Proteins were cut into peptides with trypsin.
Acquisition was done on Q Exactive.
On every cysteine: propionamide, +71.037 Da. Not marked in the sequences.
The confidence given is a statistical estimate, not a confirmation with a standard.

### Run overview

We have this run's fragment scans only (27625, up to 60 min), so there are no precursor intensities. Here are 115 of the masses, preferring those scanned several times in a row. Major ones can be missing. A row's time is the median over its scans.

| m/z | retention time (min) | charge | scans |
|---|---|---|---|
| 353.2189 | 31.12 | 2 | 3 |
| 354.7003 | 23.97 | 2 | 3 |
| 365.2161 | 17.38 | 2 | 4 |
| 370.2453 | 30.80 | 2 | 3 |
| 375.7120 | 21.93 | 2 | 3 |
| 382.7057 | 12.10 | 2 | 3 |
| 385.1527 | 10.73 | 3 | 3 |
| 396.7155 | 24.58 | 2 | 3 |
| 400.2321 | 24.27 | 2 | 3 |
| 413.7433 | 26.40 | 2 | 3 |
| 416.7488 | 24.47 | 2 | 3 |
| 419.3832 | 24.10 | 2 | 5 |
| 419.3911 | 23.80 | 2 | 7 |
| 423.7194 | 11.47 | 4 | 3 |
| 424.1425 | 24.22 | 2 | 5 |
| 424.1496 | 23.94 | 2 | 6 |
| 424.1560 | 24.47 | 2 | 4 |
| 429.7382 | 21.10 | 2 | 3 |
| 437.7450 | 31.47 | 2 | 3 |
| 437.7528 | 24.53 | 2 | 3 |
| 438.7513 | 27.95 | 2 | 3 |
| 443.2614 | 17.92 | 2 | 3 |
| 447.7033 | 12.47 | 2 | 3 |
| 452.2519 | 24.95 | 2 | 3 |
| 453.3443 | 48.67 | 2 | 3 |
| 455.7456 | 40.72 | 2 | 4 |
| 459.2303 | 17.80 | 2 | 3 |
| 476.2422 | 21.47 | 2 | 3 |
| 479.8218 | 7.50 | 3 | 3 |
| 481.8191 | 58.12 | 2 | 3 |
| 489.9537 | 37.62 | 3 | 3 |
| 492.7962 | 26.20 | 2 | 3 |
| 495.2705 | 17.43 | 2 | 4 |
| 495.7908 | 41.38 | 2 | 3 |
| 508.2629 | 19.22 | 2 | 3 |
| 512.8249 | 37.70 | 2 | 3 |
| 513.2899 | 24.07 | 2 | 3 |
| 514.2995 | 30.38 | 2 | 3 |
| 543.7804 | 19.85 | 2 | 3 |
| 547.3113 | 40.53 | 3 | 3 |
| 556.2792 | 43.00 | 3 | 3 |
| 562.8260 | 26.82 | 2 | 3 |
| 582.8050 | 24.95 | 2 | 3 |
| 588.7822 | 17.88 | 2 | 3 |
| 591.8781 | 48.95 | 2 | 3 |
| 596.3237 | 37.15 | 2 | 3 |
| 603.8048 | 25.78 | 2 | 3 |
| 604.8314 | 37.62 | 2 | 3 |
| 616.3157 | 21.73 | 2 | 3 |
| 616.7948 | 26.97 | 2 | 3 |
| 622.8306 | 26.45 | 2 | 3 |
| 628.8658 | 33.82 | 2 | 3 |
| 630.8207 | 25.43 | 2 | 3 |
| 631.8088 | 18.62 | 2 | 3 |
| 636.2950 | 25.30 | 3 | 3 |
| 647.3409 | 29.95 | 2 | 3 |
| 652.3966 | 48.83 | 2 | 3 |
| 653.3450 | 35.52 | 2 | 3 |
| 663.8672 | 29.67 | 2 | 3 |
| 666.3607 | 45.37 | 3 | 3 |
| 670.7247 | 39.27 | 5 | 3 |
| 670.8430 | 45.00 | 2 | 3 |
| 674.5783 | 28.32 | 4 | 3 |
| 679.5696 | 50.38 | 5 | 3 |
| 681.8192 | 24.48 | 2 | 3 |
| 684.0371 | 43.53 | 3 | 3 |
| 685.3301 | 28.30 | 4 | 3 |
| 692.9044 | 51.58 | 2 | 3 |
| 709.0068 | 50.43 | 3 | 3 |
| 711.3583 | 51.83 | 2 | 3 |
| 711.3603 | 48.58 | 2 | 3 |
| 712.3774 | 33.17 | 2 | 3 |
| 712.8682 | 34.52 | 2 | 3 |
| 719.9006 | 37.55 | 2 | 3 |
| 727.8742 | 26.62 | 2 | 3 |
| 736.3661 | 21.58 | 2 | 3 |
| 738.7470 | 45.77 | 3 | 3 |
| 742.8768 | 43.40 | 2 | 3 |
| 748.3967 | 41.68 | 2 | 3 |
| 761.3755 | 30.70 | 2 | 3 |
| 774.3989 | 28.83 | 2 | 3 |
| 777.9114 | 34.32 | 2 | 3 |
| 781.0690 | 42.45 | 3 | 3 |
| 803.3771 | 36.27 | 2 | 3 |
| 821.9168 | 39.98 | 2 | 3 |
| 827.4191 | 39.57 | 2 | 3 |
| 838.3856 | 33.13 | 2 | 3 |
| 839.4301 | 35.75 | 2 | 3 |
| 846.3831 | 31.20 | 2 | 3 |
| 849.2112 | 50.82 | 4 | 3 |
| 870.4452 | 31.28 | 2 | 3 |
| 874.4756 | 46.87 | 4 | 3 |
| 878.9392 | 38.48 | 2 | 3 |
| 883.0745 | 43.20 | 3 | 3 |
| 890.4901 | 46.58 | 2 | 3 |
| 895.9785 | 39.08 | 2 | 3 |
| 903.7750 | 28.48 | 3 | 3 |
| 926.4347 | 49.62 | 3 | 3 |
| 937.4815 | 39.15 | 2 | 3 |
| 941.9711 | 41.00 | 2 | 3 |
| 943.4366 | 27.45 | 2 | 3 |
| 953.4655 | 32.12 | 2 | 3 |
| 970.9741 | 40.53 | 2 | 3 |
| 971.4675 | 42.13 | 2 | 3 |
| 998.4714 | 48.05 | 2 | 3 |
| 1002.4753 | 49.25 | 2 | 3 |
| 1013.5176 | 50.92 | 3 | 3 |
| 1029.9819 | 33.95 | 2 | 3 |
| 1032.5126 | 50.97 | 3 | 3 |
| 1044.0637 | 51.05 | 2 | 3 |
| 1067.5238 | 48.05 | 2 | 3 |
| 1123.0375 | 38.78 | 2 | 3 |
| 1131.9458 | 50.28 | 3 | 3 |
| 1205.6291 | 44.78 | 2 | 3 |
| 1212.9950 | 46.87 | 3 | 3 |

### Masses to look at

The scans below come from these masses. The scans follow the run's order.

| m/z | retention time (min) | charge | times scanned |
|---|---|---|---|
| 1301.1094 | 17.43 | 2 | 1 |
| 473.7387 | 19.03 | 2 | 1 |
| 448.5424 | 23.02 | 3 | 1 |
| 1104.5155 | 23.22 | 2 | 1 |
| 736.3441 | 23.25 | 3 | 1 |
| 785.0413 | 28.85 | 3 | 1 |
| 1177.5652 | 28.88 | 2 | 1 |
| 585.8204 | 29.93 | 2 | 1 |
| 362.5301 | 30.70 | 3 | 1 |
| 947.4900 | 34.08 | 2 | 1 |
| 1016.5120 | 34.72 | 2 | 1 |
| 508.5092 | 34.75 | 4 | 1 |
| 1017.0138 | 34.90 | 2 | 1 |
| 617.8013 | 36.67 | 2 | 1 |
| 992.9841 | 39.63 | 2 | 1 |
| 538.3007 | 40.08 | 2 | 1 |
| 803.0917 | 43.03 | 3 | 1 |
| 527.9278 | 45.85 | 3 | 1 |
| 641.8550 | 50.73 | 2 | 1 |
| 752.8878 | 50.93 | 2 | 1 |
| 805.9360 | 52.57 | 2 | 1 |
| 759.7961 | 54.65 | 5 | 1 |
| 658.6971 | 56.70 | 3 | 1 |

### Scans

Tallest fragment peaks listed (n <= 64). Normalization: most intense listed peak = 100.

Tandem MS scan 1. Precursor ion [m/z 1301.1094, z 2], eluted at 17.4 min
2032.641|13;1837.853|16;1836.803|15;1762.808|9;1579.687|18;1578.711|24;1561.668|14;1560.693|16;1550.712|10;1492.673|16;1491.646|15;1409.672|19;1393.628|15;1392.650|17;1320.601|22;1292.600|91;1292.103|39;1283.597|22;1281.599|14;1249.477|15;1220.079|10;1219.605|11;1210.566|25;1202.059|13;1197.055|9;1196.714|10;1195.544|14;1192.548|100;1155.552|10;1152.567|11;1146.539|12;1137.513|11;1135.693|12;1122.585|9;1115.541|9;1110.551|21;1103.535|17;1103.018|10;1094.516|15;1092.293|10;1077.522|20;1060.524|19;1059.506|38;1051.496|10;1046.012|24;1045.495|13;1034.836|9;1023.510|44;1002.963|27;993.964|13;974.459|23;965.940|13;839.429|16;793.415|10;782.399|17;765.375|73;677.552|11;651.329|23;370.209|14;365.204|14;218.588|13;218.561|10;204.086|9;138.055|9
Peak labels: -
Best candidate: none found

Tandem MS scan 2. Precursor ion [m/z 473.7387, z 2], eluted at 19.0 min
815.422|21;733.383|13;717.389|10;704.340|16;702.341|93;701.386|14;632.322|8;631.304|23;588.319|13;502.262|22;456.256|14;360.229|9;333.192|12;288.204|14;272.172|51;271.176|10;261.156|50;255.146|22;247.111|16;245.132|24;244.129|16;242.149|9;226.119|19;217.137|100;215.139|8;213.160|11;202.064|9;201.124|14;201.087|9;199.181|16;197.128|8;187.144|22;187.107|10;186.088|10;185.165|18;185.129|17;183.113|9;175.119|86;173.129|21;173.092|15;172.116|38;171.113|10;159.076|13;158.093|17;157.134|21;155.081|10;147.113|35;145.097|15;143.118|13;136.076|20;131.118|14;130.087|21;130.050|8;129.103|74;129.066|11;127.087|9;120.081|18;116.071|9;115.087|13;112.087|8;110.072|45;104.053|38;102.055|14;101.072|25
Peak labels: {"175.119": "y1", "272.172": "y2", "502.262": "y4", "631.304": "y5", "702.341": "y6", "815.422": "y7", "245.132": "b2", "158.093": "y1-17", "255.146": "y2-17", "217.137": "a2", "102.055": "imm(E)", "104.053": "imm(M)", "112.087": "imm(R-17)"}
Best candidate: MLAETEPR (prob. 99%)

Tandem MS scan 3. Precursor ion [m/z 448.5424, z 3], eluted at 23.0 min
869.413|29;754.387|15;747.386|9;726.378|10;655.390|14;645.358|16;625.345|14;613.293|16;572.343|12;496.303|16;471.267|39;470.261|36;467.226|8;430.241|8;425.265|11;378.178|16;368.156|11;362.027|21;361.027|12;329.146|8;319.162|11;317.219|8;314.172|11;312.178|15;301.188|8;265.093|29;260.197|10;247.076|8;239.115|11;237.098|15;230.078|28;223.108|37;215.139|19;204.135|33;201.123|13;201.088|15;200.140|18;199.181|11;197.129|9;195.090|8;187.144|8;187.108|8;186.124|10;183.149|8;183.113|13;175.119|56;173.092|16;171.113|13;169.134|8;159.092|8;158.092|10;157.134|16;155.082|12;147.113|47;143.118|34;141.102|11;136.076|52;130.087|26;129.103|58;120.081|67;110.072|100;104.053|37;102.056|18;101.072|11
Peak labels: {"175.119": "y1", "312.178": "y2", "425.265": "y3", "496.303": "y4", "625.345": "y5", "754.387": "y6", "869.413": "y7", "247.076": "b2", "158.092": "y1-17", "314.172": "int. EAL", "102.056": "imm(E)", "104.053": "imm(M)", "110.072": "imm(H)"}
Best candidate: MDNIDEEALHR with an M+1 precursor (prob. 99%)

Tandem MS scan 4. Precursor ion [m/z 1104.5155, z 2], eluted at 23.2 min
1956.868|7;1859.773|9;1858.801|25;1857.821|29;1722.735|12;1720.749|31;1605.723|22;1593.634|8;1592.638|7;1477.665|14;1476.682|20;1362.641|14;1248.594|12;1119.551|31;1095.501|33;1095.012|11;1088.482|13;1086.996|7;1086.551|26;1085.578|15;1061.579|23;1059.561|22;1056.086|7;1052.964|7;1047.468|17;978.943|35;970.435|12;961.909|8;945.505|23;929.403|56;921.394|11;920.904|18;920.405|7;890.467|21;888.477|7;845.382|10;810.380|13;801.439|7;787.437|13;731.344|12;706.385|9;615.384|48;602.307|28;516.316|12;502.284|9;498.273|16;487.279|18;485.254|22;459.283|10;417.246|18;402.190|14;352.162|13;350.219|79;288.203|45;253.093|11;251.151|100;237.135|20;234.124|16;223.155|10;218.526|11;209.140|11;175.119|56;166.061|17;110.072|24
Peak labels: {"175.119": "y1", "288.203": "y2", "417.246": "y3", "516.316": "y4", "615.384": "y5", "787.437": "y7", "888.477": "y8", "945.505": "y9", "1119.551": "y10", "1248.594": "y11", "1362.641": "y12", "1476.682": "y13", "1605.723": "y14", "1720.749": "y15", "1857.821": "y16", "929.403": "y16(2+)", "1956.868": "y17", "978.943": "y17(2+)", "1047.468": "y18(2+)", "251.151": "b2", "350.219": "b3", "487.279": "b4", "602.307": "b5", "731.344": "b6", "845.382": "b7", "1088.482": "b9", "1592.638": "b14", "920.405": "y16-18(2+)", "920.904": "y16-17(2+)", "970.435": "y17-17(2+)", "223.155": "a2", "459.283": "a4", "1095.012": "parent-18(2+)", "1095.501": "parent-17(2+)", "209.140": "int. HV-28", "237.135": "int. HV", "253.093": "int. HD", "352.162": "int. VHD", "110.072": "imm(H)", "1593.634": "b14 iso1"}
Best candidate: LHVHDENNECGTGDVVEIR with an M+1 precursor (prob. 99%)

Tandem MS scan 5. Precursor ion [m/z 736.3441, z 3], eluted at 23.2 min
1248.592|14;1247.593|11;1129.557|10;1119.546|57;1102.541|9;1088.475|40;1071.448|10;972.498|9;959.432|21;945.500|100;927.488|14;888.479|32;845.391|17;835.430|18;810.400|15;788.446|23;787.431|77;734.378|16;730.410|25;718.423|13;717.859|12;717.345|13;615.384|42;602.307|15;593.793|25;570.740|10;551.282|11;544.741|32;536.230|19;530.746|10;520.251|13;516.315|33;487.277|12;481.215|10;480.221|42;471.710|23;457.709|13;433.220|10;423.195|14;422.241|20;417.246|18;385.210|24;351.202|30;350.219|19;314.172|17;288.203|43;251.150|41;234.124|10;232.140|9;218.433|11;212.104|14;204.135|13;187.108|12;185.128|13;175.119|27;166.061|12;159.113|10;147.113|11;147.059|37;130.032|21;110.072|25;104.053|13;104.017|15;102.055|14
Peak labels: {"175.119": "y1", "288.203": "y2", "417.246": "y3", "516.315": "y4", "615.384": "y5", "730.410": "y6", "787.431": "y7", "888.479": "y8", "945.500": "y9", "1119.546": "y10", "1248.592": "y11", "251.150": "b2", "350.219": "b3", "487.277": "b4", "602.307": "b5", "845.391": "b7", "423.195": "b7(2+)", "959.432": "b8", "480.221": "b8(2+)", "1088.475": "b9", "544.741": "b9(2+)", "385.210": "y7-18(2+)", "927.488": "y9-18", "471.710": "b8-17(2+)", "1071.448": "b9-17", "536.230": "b9-17(2+)", "314.172": "int. DVV", "102.055": "imm(E)", "110.072": "imm(H)"}
Best candidate: LHVHDENNECGTGDVVEIR (prob. 99%)

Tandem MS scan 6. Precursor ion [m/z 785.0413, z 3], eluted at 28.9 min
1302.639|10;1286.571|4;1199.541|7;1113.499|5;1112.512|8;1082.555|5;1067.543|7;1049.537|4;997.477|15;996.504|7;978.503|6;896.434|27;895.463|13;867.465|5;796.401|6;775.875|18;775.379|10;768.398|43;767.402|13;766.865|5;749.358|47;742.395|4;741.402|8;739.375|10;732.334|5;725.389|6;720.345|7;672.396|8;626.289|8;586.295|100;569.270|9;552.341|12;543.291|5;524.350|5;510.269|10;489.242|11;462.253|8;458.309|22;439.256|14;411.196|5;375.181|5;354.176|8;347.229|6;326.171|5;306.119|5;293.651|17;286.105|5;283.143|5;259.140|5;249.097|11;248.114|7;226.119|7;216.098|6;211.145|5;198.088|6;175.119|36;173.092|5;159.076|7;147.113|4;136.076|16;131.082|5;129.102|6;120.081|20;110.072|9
Peak labels: {"175.119": "y1", "489.242": "y4", "586.295": "y5", "293.651": "y5(2+)", "749.358": "y6", "375.181": "y6(2+)", "896.434": "y7", "997.477": "y8", "1112.512": "y9", "1199.541": "y10", "1286.571": "y11", "159.076": "b2", "216.098": "b3", "626.289": "b7", "739.375": "b8", "796.401": "b9", "895.463": "b10", "996.504": "b11", "1067.543": "b12", "569.270": "y5-17", "732.334": "y6-17", "198.088": "b3-18", "978.503": "b11-18", "1049.537": "b12-18", "720.345": "b16-18(2+)", "131.082": "a2", "768.398": "a9", "867.465": "a10", "173.092": "int. AT", "283.143": "int. PGQ", "411.196": "int. ATTH", "110.072": "imm(H)", "120.081": "imm(F)", "136.076": "imm(Y)"}
Best candidate: ASGATTHIGVTASSDTFYPGQER (prob. 99%)

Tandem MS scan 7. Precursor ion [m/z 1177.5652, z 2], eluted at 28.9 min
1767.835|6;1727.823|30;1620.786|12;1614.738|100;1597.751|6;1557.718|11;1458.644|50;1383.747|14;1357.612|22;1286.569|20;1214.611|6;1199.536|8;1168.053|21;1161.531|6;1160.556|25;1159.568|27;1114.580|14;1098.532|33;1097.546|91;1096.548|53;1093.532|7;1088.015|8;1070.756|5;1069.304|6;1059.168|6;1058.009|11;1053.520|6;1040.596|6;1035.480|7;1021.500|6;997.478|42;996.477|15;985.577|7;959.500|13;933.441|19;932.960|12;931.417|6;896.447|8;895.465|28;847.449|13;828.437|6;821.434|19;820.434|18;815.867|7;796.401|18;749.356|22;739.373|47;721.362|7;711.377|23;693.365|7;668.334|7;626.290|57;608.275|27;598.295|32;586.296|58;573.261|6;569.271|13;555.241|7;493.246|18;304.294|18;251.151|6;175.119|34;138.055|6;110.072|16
Peak labels: {"175.119": "y1", "586.296": "y5", "749.356": "y6", "997.478": "y8", "1199.536": "y10", "1286.569": "y11", "1357.612": "y12", "1458.644": "y13", "1557.718": "y14", "1614.738": "y15", "1727.823": "y16", "932.960": "y17(2+)", "626.290": "b7", "739.373": "b8", "796.401": "b9", "895.465": "b10", "1767.835": "b18", "569.271": "y5-17", "608.275": "b7-18", "721.362": "b8-18", "598.295": "a7", "711.377": "a8", "1168.053": "parent-18(2+)", "251.151": "int. HI", "110.072": "imm(H)"}
Best candidate: ASGATTHIGVTASSDTFYPGQER with an M+1 precursor (prob. 99%)

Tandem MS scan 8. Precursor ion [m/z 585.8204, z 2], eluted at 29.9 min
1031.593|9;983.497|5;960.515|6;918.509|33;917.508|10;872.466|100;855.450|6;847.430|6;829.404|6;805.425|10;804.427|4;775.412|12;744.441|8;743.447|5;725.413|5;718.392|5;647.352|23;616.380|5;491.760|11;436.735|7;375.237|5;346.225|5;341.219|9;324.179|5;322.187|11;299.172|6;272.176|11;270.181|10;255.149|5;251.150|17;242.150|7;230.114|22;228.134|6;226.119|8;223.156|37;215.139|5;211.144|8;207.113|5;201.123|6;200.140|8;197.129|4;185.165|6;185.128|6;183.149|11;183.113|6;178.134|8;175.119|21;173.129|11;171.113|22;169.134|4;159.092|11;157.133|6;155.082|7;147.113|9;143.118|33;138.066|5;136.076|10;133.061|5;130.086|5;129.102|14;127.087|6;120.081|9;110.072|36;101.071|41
Peak labels: {"175.119": "y1", "322.187": "y2", "647.352": "y5", "324.179": "y5(2+)", "718.392": "y6", "775.412": "y7", "872.466": "y8", "436.735": "y8(2+)", "171.113": "b2", "299.172": "b3", "983.497": "y9-17", "491.760": "y9-18(2+)", "143.118": "a2", "226.119": "int. PGA", "101.071": "imm(Q)", "120.081": "imm(F)"}
Best candidate: GLQPGAPVEFR (prob. 99%)

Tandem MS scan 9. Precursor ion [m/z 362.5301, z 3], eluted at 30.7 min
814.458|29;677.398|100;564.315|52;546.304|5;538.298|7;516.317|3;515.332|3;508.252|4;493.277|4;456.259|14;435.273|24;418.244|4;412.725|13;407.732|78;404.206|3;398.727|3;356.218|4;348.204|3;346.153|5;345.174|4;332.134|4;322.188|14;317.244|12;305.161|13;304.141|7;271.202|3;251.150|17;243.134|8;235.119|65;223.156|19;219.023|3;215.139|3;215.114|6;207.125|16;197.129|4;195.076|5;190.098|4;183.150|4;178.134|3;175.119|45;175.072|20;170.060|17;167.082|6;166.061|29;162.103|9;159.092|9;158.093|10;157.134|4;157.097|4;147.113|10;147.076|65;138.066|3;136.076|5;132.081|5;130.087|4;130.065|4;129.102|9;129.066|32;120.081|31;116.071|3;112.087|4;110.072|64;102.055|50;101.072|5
Peak labels: {"175.119": "y1", "322.188": "y2", "435.273": "y3", "564.315": "y4", "677.398": "y5", "814.458": "y6", "407.732": "y6(2+)", "456.259": "y7(2+)", "175.072": "b2", "158.093": "y1-17", "305.161": "y2-17", "418.244": "y3-17", "546.304": "y4-18", "398.727": "y6-18(2+)", "147.076": "a2", "207.125": "int. PH-28", "215.139": "int. LE-28", "223.156": "int. HL-28", "235.119": "int. PH", "243.134": "int. LE", "251.150": "int. HL", "348.204": "int. PHL", "356.218": "int. LEL", "493.277": "int. HLEL", "102.055": "imm(E)", "110.072": "imm(H)", "112.087": "imm(R-17)", "120.081": "imm(F)"}
Best candidate: SSPHLELFR (prob. 99%)

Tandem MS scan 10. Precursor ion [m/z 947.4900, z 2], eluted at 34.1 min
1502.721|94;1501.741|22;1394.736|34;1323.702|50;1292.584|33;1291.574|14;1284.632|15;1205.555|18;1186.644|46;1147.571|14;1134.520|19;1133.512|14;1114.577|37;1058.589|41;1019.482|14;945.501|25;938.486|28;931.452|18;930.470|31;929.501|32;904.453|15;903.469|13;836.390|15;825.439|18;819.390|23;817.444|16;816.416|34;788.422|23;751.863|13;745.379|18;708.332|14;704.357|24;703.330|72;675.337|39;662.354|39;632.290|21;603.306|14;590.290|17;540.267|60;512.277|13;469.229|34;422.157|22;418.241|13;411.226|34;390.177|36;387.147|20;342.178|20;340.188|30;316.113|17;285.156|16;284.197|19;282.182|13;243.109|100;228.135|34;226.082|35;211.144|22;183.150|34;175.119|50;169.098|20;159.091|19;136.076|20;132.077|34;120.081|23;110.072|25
Peak labels: {"175.119": "y1", "603.306": "y5", "704.357": "y6", "817.444": "y7", "945.501": "y8", "1058.589": "y9", "1186.644": "y10", "1323.702": "y11", "662.354": "y11(2+)", "1394.736": "y12", "316.113": "b3", "387.147": "b4", "708.332": "b7", "836.390": "b8", "938.486": "parent-18(2+)", "110.072": "imm(H)"}
Best candidate: EDAALAHQLQITGEIER (prob. 99%)
Probable second peptide in the scan: NQFPLSADDENEIATAR (2+, m/z 945.95): b2 243.109, b3 390.177, y4 418.241, y10 1133.512, y12 1291.574

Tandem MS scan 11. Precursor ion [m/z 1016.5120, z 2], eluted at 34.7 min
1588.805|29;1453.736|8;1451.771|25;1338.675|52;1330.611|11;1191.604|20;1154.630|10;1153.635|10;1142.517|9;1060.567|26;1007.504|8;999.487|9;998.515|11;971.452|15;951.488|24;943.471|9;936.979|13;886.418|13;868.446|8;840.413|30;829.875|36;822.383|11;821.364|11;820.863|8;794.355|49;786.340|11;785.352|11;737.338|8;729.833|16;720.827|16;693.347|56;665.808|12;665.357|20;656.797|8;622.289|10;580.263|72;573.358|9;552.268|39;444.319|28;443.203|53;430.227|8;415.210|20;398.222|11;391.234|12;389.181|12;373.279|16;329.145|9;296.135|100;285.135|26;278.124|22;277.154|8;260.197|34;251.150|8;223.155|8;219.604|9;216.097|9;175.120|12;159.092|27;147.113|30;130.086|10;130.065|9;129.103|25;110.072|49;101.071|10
Peak labels: {"147.113": "y1", "260.197": "y2", "373.279": "y3", "444.319": "y4", "573.358": "y5", "1060.567": "y10", "1191.604": "y11", "1338.675": "y12", "1451.771": "y13", "1588.805": "y14", "868.446": "y15(2+)", "936.979": "y16(2+)", "296.135": "b3", "443.203": "b4", "580.263": "b5", "693.347": "b6", "840.413": "b7", "971.452": "b8", "1142.517": "b10", "622.289": "b11(2+)", "1330.611": "b12", "665.808": "b12(2+)", "729.833": "b13(2+)", "794.355": "b14(2+)", "829.875": "b15(2+)", "886.418": "b16(2+)", "129.103": "y1-18", "130.086": "y1-17", "278.124": "b3-18", "656.797": "b12-18(2+)", "720.827": "b13-18(2+)", "785.352": "b14-18(2+)", "820.863": "b15-18(2+)", "821.364": "b15-17(2+)", "415.210": "a4", "552.268": "a5", "1007.504": "parent-17(2+)", "216.097": "int. NT", "223.155": "int. HI-28", "251.150": "int. HI", "285.135": "int. HF", "329.145": "int. QEA", "398.222": "int. FHI", "101.071": "imm(Q)", "110.072": "imm(H)"}
Best candidate: SAHFHIFMGNTSQEALLK with an M+1 precursor (prob. 99%)

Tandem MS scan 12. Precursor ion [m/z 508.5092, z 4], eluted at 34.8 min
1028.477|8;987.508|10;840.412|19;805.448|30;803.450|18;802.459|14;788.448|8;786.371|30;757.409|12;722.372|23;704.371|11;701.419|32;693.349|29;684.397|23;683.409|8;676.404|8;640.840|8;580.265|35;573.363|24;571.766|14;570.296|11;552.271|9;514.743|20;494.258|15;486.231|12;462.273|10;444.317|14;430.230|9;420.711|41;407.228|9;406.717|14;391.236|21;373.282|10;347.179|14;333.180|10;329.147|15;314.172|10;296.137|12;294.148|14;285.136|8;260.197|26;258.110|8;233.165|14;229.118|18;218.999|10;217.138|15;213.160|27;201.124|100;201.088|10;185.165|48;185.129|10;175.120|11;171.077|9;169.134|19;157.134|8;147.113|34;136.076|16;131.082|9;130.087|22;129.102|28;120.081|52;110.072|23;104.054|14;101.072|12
Peak labels: {"147.113": "y1", "260.197": "y2", "373.282": "y3", "444.317": "y4", "573.363": "y5", "701.419": "y6", "788.448": "y7", "296.137": "b3", "580.265": "b5", "693.349": "b6", "347.179": "b6(2+)", "840.412": "b7", "420.711": "b7(2+)", "486.231": "b8(2+)", "1028.477": "b9", "514.743": "b9(2+)", "571.766": "b10(2+)", "129.102": "y1-18", "130.087": "y1-17", "683.409": "y6-18", "684.397": "y6-17", "131.082": "a2", "552.271": "a5", "157.134": "int. AL-28", "185.129": "int. AL", "201.088": "int. EA", "258.110": "int. QE", "285.136": "int. HF", "314.172": "int. EAL", "329.147": "int. QEA", "101.072": "imm(Q)", "104.054": "imm(M)", "110.072": "imm(H)", "120.081": "imm(F)"}
Best candidate: SAHFHIFMGNTSQEALLK (prob. 99%)

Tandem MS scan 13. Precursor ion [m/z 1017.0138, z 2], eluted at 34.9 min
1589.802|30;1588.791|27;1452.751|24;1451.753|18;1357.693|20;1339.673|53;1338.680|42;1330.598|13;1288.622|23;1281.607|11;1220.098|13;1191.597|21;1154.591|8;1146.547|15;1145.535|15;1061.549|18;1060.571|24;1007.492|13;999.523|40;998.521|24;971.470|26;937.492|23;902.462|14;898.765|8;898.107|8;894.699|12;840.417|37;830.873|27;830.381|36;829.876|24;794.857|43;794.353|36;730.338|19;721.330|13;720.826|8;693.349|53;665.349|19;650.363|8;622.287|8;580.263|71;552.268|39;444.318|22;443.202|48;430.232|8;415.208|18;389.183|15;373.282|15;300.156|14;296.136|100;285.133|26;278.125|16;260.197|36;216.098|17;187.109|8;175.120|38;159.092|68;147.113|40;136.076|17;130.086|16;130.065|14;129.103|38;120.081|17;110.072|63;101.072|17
Peak labels: {"147.113": "y1", "260.197": "y2", "373.282": "y3", "444.318": "y4", "1060.571": "y10", "1191.597": "y11", "1338.680": "y12", "1451.753": "y13", "296.136": "b3", "443.202": "b4", "580.263": "b5", "693.349": "b6", "840.417": "b7", "622.287": "b11(2+)", "1330.598": "b12", "794.353": "b14(2+)", "829.876": "b15(2+)", "129.103": "y1-18", "130.086": "y1-17", "278.125": "b3-18", "720.826": "b13-18(2+)", "415.208": "a4", "552.268": "a5", "665.349": "a6", "1007.492": "parent-17(2+)", "216.098": "int. NT", "285.133": "int. HF", "101.072": "imm(Q)", "110.072": "imm(H)", "120.081": "imm(F)", "721.330": "b13-18(2+) iso1", "794.857": "b14(2+) iso1", "830.381": "b15(2+) iso1", "1339.673": "y12 iso1", "1452.751": "y13 iso1"}
Best candidate: SAHFHIFMGNTSQEALLK with an M+2 precursor (prob. 99%)

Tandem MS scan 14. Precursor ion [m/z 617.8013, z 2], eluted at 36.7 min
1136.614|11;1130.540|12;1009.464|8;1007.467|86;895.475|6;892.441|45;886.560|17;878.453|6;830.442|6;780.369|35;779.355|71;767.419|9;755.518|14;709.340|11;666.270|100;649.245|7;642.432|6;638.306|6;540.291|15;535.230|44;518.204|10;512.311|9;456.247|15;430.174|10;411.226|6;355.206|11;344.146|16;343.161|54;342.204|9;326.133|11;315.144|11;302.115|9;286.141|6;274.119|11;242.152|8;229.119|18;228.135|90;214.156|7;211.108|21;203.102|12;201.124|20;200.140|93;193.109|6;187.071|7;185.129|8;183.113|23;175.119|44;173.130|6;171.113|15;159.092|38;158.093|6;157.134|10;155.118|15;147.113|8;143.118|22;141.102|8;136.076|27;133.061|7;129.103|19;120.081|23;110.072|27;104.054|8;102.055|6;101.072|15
Peak labels: {"175.119": "y1", "535.230": "y4", "666.270": "y5", "779.355": "y6", "892.441": "y7", "1007.467": "y8", "228.135": "b2", "343.161": "b3", "456.247": "b4", "158.093": "y1-17", "518.204": "y4-17", "649.245": "y5-17", "211.108": "b2-17", "326.133": "b3-17", "200.140": "a2", "201.124": "int. LD-28", "229.119": "int. LD", "342.204": "int. LDL", "102.055": "imm(E)", "104.054": "imm(M)"}
Best candidate: NLDLIMGCER (prob. 99%)

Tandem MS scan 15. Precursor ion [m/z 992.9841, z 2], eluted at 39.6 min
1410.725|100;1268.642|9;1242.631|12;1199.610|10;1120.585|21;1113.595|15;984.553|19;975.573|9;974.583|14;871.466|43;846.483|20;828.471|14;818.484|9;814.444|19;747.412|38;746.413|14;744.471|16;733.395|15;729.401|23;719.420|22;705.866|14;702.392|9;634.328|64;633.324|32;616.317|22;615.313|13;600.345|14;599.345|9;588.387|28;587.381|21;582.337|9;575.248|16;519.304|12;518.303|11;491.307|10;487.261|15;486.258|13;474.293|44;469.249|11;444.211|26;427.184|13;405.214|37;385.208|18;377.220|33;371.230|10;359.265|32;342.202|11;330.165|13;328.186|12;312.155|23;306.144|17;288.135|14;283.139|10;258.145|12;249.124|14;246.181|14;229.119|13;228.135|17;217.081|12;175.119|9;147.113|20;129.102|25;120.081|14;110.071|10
Peak labels: {"175.119": "y1", "814.444": "y7", "871.466": "y8", "984.553": "y9", "1113.595": "y10", "1242.631": "y11", "1410.725": "y13", "705.866": "y13(2+)", "217.081": "b2", "330.165": "b3", "444.211": "b4", "575.248": "b5", "312.155": "b3-18", "427.184": "b4-17"}
Best candidate: DTINMPAEELGPEQLATR (prob. 99%)

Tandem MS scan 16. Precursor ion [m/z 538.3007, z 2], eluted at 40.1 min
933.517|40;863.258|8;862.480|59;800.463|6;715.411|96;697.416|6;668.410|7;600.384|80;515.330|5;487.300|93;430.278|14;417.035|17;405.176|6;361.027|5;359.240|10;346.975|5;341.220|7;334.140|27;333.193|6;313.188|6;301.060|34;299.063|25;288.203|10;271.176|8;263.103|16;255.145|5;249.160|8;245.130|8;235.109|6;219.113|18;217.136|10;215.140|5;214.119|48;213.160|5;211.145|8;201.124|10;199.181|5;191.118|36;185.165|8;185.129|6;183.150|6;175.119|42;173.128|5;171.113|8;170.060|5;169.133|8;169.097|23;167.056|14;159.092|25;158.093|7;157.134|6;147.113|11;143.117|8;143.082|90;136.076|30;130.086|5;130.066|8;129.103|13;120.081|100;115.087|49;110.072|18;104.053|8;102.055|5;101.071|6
Peak labels: {"175.119": "y1", "288.203": "y2", "359.240": "y3", "430.278": "y4", "487.300": "y5", "600.384": "y6", "715.411": "y7", "862.480": "y8", "933.517": "y9", "143.082": "b2", "214.119": "b3", "158.093": "y1-17", "271.176": "y2-17", "115.087": "a2", "143.117": "int. LG-28", "157.134": "int. AL-28", "171.113": "int. LG", "185.129": "int. AL", "191.118": "int. AF-28", "219.113": "int. AF", "235.109": "int. FD-28", "263.103": "int. FD", "313.188": "int. LGAA", "334.140": "int. AFD", "405.176": "int. AAFD", "120.081": "imm(F)"}
Best candidate: AAAFDLGAALR (prob. 99%)

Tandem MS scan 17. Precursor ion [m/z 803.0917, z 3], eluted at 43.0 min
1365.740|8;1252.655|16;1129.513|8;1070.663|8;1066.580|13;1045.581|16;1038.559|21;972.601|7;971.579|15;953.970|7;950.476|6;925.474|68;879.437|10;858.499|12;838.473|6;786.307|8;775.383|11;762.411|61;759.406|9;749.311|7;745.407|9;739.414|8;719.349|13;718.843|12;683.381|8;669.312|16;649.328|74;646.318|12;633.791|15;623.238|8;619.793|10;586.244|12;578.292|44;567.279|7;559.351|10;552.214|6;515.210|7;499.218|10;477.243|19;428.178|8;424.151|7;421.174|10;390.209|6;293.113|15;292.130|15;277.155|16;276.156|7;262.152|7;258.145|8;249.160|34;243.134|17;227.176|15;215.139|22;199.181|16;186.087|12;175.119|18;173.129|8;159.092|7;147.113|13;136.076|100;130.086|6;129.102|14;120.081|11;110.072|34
Peak labels: {"147.113": "y1", "276.156": "y2", "559.351": "y5", "745.407": "y7", "858.499": "y8", "971.579": "y9", "1070.663": "y10", "277.155": "b2", "1129.513": "b10", "633.791": "b11(2+)", "669.312": "b12(2+)", "718.843": "b13(2+)", "775.383": "b14(2+)", "129.102": "y1-18", "130.086": "y1-17", "258.145": "y2-18", "249.160": "a2", "110.072": "imm(H)", "136.076": "imm(Y)", "719.349": "b13(2+) iso1"}
Best candidate: IYTGHDVLDDHAVIIADGLIEK (prob. 90%)
Probable second peptide in the scan: GAYEMAYSPSENALYLATSQSR (3+, m/z 803.71): y1 175.119, y2 262.152, b3 292.130, y3 390.209, b4 421.174, y4 477.243, b5 552.214, y5 578.292, y6 649.328, y7 762.411, y8 925.474, y9 1038.559

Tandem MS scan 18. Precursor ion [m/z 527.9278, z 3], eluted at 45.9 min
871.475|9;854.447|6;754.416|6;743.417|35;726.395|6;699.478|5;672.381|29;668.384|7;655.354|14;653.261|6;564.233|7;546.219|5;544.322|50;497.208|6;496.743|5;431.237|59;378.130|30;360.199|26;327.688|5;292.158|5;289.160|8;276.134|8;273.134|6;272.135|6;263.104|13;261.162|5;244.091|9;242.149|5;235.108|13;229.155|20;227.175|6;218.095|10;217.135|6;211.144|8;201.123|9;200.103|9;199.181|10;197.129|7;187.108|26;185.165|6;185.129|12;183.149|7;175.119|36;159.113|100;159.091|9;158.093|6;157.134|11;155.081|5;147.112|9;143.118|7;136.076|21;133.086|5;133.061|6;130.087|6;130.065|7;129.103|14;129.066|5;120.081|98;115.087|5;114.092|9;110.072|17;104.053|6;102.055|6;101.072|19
Peak labels: {"175.119": "y1", "289.160": "y2", "360.199": "y3", "431.237": "y4", "544.322": "y5", "672.381": "y6", "743.417": "y7", "871.475": "y8", "187.108": "b2", "564.233": "b5", "158.093": "y1-17", "272.135": "y2-17", "655.354": "y6-17", "726.395": "y7-17", "854.447": "y8-17", "546.219": "b5-18", "159.113": "a2", "157.134": "int. LA-28", "185.129": "int. LA", "200.103": "int. QA", "235.108": "int. FD-28", "242.149": "int. QL", "263.104": "int. FD", "276.134": "int. FQ", "378.130": "int. FDD", "101.072": "imm(Q)", "120.081": "imm(F)"}
Best candidate: SVFDDFQAQLAANR (prob. 99%)

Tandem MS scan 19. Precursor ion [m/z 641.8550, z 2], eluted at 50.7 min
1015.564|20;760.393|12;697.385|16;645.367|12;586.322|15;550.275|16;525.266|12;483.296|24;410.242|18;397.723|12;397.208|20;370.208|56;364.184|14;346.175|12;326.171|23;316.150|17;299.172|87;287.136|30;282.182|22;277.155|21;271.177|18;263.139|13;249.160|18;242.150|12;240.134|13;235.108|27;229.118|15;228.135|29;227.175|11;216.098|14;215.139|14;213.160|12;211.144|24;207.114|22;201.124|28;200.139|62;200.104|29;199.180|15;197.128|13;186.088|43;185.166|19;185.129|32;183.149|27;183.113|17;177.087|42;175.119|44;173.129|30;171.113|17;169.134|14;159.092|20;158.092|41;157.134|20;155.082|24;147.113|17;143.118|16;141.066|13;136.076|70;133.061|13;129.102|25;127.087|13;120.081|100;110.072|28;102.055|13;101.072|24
Peak labels: {"177.087": "y2", "586.322": "y6", "186.088": "b2", "299.172": "b3", "370.208": "b4", "483.296": "b5", "697.385": "b7", "287.136": "y3-18", "158.092": "a2", "271.177": "a3", "282.182": "int. PLA", "326.171": "int. DPL", "397.208": "int. DPLA", "410.242": "int. PLAQ", "101.072": "imm(Q)"}
Best candidate: NALALVDPLAQSA (prob. 99%)

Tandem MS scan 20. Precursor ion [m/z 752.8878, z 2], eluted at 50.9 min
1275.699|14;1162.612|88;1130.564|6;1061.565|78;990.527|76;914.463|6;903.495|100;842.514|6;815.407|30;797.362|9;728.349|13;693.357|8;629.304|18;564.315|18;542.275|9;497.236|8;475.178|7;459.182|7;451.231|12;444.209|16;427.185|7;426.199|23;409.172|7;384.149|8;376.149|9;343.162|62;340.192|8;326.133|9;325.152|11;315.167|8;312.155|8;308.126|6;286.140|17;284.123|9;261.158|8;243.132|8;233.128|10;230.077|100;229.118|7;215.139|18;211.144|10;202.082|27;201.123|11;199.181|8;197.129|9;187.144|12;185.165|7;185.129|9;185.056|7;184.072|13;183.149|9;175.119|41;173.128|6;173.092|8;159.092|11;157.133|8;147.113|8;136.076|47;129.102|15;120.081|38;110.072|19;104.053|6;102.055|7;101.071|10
Peak labels: {"175.119": "y1", "451.231": "y3", "564.315": "y4", "693.357": "y5", "903.495": "y7", "990.527": "y8", "1061.565": "y9", "1162.612": "y10", "1275.699": "y11", "230.077": "b2", "343.162": "b3", "444.209": "b4", "325.152": "b3-18", "326.133": "b3-17", "426.199": "b4-18", "427.185": "b4-17", "497.236": "b5-18", "202.082": "a2", "315.167": "a3", "173.092": "int. TA", "183.149": "int. PL-28", "187.144": "int. LT-28", "197.129": "int. LT-18", "201.123": "int. DL-28", "211.144": "int. PL", "215.139": "int. LT", "229.118": "int. DL", "243.132": "int. LE", "261.158": "int. LF", "102.055": "imm(E)", "120.081": "imm(F)"}
Best candidate: NDLTASPLELFER (prob. 99%)

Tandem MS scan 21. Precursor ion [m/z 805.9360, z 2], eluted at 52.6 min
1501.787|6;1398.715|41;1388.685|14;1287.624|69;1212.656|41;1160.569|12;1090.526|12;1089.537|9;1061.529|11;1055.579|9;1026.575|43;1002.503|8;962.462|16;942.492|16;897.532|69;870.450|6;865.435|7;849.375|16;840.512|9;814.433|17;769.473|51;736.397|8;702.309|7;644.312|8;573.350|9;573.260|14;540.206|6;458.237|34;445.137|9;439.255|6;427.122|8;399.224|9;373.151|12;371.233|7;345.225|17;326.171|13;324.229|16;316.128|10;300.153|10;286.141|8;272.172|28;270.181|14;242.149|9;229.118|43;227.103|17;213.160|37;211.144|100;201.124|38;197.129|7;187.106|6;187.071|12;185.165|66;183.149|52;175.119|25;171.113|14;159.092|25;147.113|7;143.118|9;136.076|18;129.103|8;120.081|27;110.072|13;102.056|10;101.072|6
Peak labels: {"175.119": "y1", "573.350": "y4", "769.473": "y6", "840.512": "y7", "897.532": "y8", "1026.575": "y9", "1212.656": "y10", "1398.715": "y12", "213.160": "b2", "270.181": "b3", "399.224": "b4", "185.165": "a2", "300.153": "int. IGE", "373.151": "int. GEW", "102.056": "imm(E)", "159.092": "imm(W)"}
Best candidate: VIGEWEGAPVWLVR (prob. 90%)

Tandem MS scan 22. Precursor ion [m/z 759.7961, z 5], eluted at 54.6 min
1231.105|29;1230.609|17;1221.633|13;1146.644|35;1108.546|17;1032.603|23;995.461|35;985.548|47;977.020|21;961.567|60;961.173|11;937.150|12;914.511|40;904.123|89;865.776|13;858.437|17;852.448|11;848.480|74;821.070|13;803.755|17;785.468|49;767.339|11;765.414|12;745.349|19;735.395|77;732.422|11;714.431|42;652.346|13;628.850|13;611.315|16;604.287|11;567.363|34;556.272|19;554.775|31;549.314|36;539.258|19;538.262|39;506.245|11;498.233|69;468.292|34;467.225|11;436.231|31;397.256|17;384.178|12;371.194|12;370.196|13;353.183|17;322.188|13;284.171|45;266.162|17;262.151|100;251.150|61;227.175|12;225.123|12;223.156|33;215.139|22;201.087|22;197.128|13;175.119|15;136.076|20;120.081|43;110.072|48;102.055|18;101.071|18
Peak labels: {"284.171": "y2", "397.256": "y3", "468.292": "y4", "567.363": "y5", "714.431": "y6", "785.468": "y7", "914.511": "y8", "985.548": "y9", "1230.609": "y22(2+)", "858.437": "y23(3+)", "251.150": "b2", "604.287": "b5", "767.339": "b6", "384.178": "b6(2+)", "995.461": "b8", "498.233": "b8(2+)", "1108.546": "b9", "554.775": "b9(2+)", "1221.633": "b10", "611.315": "b10(2+)", "977.020": "b16(2+)", "765.414": "b19(3+)", "803.755": "b20(3+)", "865.776": "b22(3+)", "904.123": "b23(3+)", "937.150": "b24(3+)", "266.162": "y2-18", "370.196": "b3-18", "223.156": "a2", "201.087": "int. AE", "227.175": "int. LL", "322.188": "int. ALH", "371.194": "int. VAEA", "467.225": "int. LHTD", "506.245": "int. HRPD", "102.055": "imm(E)", "110.072": "imm(H)", "120.081": "imm(F)", "136.076": "imm(Y)", "1231.105": "y22(2+) iso1"}
Best candidate: HLHTDYLDLLLIHRPDPLMDADDVAEAFVALHK with an M+1 precursor (prob. 99%)

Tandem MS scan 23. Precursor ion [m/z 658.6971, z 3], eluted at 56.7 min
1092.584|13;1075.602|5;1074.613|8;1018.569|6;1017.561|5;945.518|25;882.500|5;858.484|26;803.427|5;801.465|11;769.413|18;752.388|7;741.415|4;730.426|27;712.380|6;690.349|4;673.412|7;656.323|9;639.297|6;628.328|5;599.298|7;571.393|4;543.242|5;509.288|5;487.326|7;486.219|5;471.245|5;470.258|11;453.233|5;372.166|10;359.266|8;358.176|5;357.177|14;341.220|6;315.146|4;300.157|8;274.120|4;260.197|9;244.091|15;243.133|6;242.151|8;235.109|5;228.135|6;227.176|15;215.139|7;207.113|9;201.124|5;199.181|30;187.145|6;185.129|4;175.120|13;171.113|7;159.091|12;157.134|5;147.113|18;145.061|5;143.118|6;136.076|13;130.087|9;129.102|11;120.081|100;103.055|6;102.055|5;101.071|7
Peak labels: {"147.113": "y1", "260.197": "y2", "359.266": "y3", "487.326": "y4", "673.412": "y5", "730.426": "y6", "801.465": "y7", "858.484": "y8", "945.518": "y9", "1092.584": "y10", "227.176": "b2", "341.220": "b3", "470.258": "b4", "712.380": "b6", "769.413": "b7", "882.500": "b8", "129.102": "y1-18", "130.087": "y1-17", "453.233": "b4-17", "752.388": "b7-17", "199.181": "a2", "741.415": "a7", "143.118": "int. GI-28", "145.061": "int. SG", "171.113": "int. GI", "207.113": "int. FS-28", "215.139": "int. EL-28", "228.135": "int. IN", "235.109": "int. FS", "243.133": "int. EL", "300.157": "int. LEG", "315.146": "int. WQ", "357.177": "int. INE", "372.166": "int. GWQ", "486.219": "int. NELE", "101.071": "imm(Q)", "102.055": "imm(E)", "120.081": "imm(F)", "159.091": "imm(W)"}
Best candidate: IINELEGIFSGAGWQVLK (prob. 99%)

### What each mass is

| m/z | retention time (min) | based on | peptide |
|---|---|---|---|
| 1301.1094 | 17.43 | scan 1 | unknown |
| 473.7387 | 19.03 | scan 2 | MLAETEPR |
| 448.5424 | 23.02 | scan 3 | MDNIDEEALHR with an M+1 precursor |
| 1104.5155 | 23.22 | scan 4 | LHVHDENNECGTGDVVEIR with an M+1 precursor |
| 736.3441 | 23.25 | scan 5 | LHVHDENNECGTGDVVEIR |
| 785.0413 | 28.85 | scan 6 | ASGATTHIGVTASSDTFYPGQER |
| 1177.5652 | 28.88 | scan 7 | ASGATTHIGVTASSDTFYPGQER with an M+1 precursor |
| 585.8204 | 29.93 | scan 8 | GLQPGAPVEFR |
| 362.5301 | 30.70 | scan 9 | SSPHLELFR |
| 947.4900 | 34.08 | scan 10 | EDAALAHQLQITGEIER |
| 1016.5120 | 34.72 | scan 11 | SAHFHIFMGNTSQEALLK with an M+1 precursor |
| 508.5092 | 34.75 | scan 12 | SAHFHIFMGNTSQEALLK |
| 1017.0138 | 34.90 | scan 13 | SAHFHIFMGNTSQEALLK with an M+2 precursor |
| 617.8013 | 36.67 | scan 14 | NLDLIMGCER |
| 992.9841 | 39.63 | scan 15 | DTINMPAEELGPEQLATR |
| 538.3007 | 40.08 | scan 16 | AAAFDLGAALR |
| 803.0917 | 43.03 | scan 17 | IYTGHDVLDDHAVIIADGLIEK |
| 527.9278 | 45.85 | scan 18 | SVFDDFQAQLAANR |
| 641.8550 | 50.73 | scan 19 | NALALVDPLAQSA |
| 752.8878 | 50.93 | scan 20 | NDLTASPLELFER |
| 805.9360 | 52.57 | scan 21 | VIGEWEGAPVWLVR |
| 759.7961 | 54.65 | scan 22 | HLHTDYLDLLLIHRPDPLMDADDVAEAFVALHK with an M+1 precursor |
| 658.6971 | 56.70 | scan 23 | IINELEGIFSGAGWQVLK |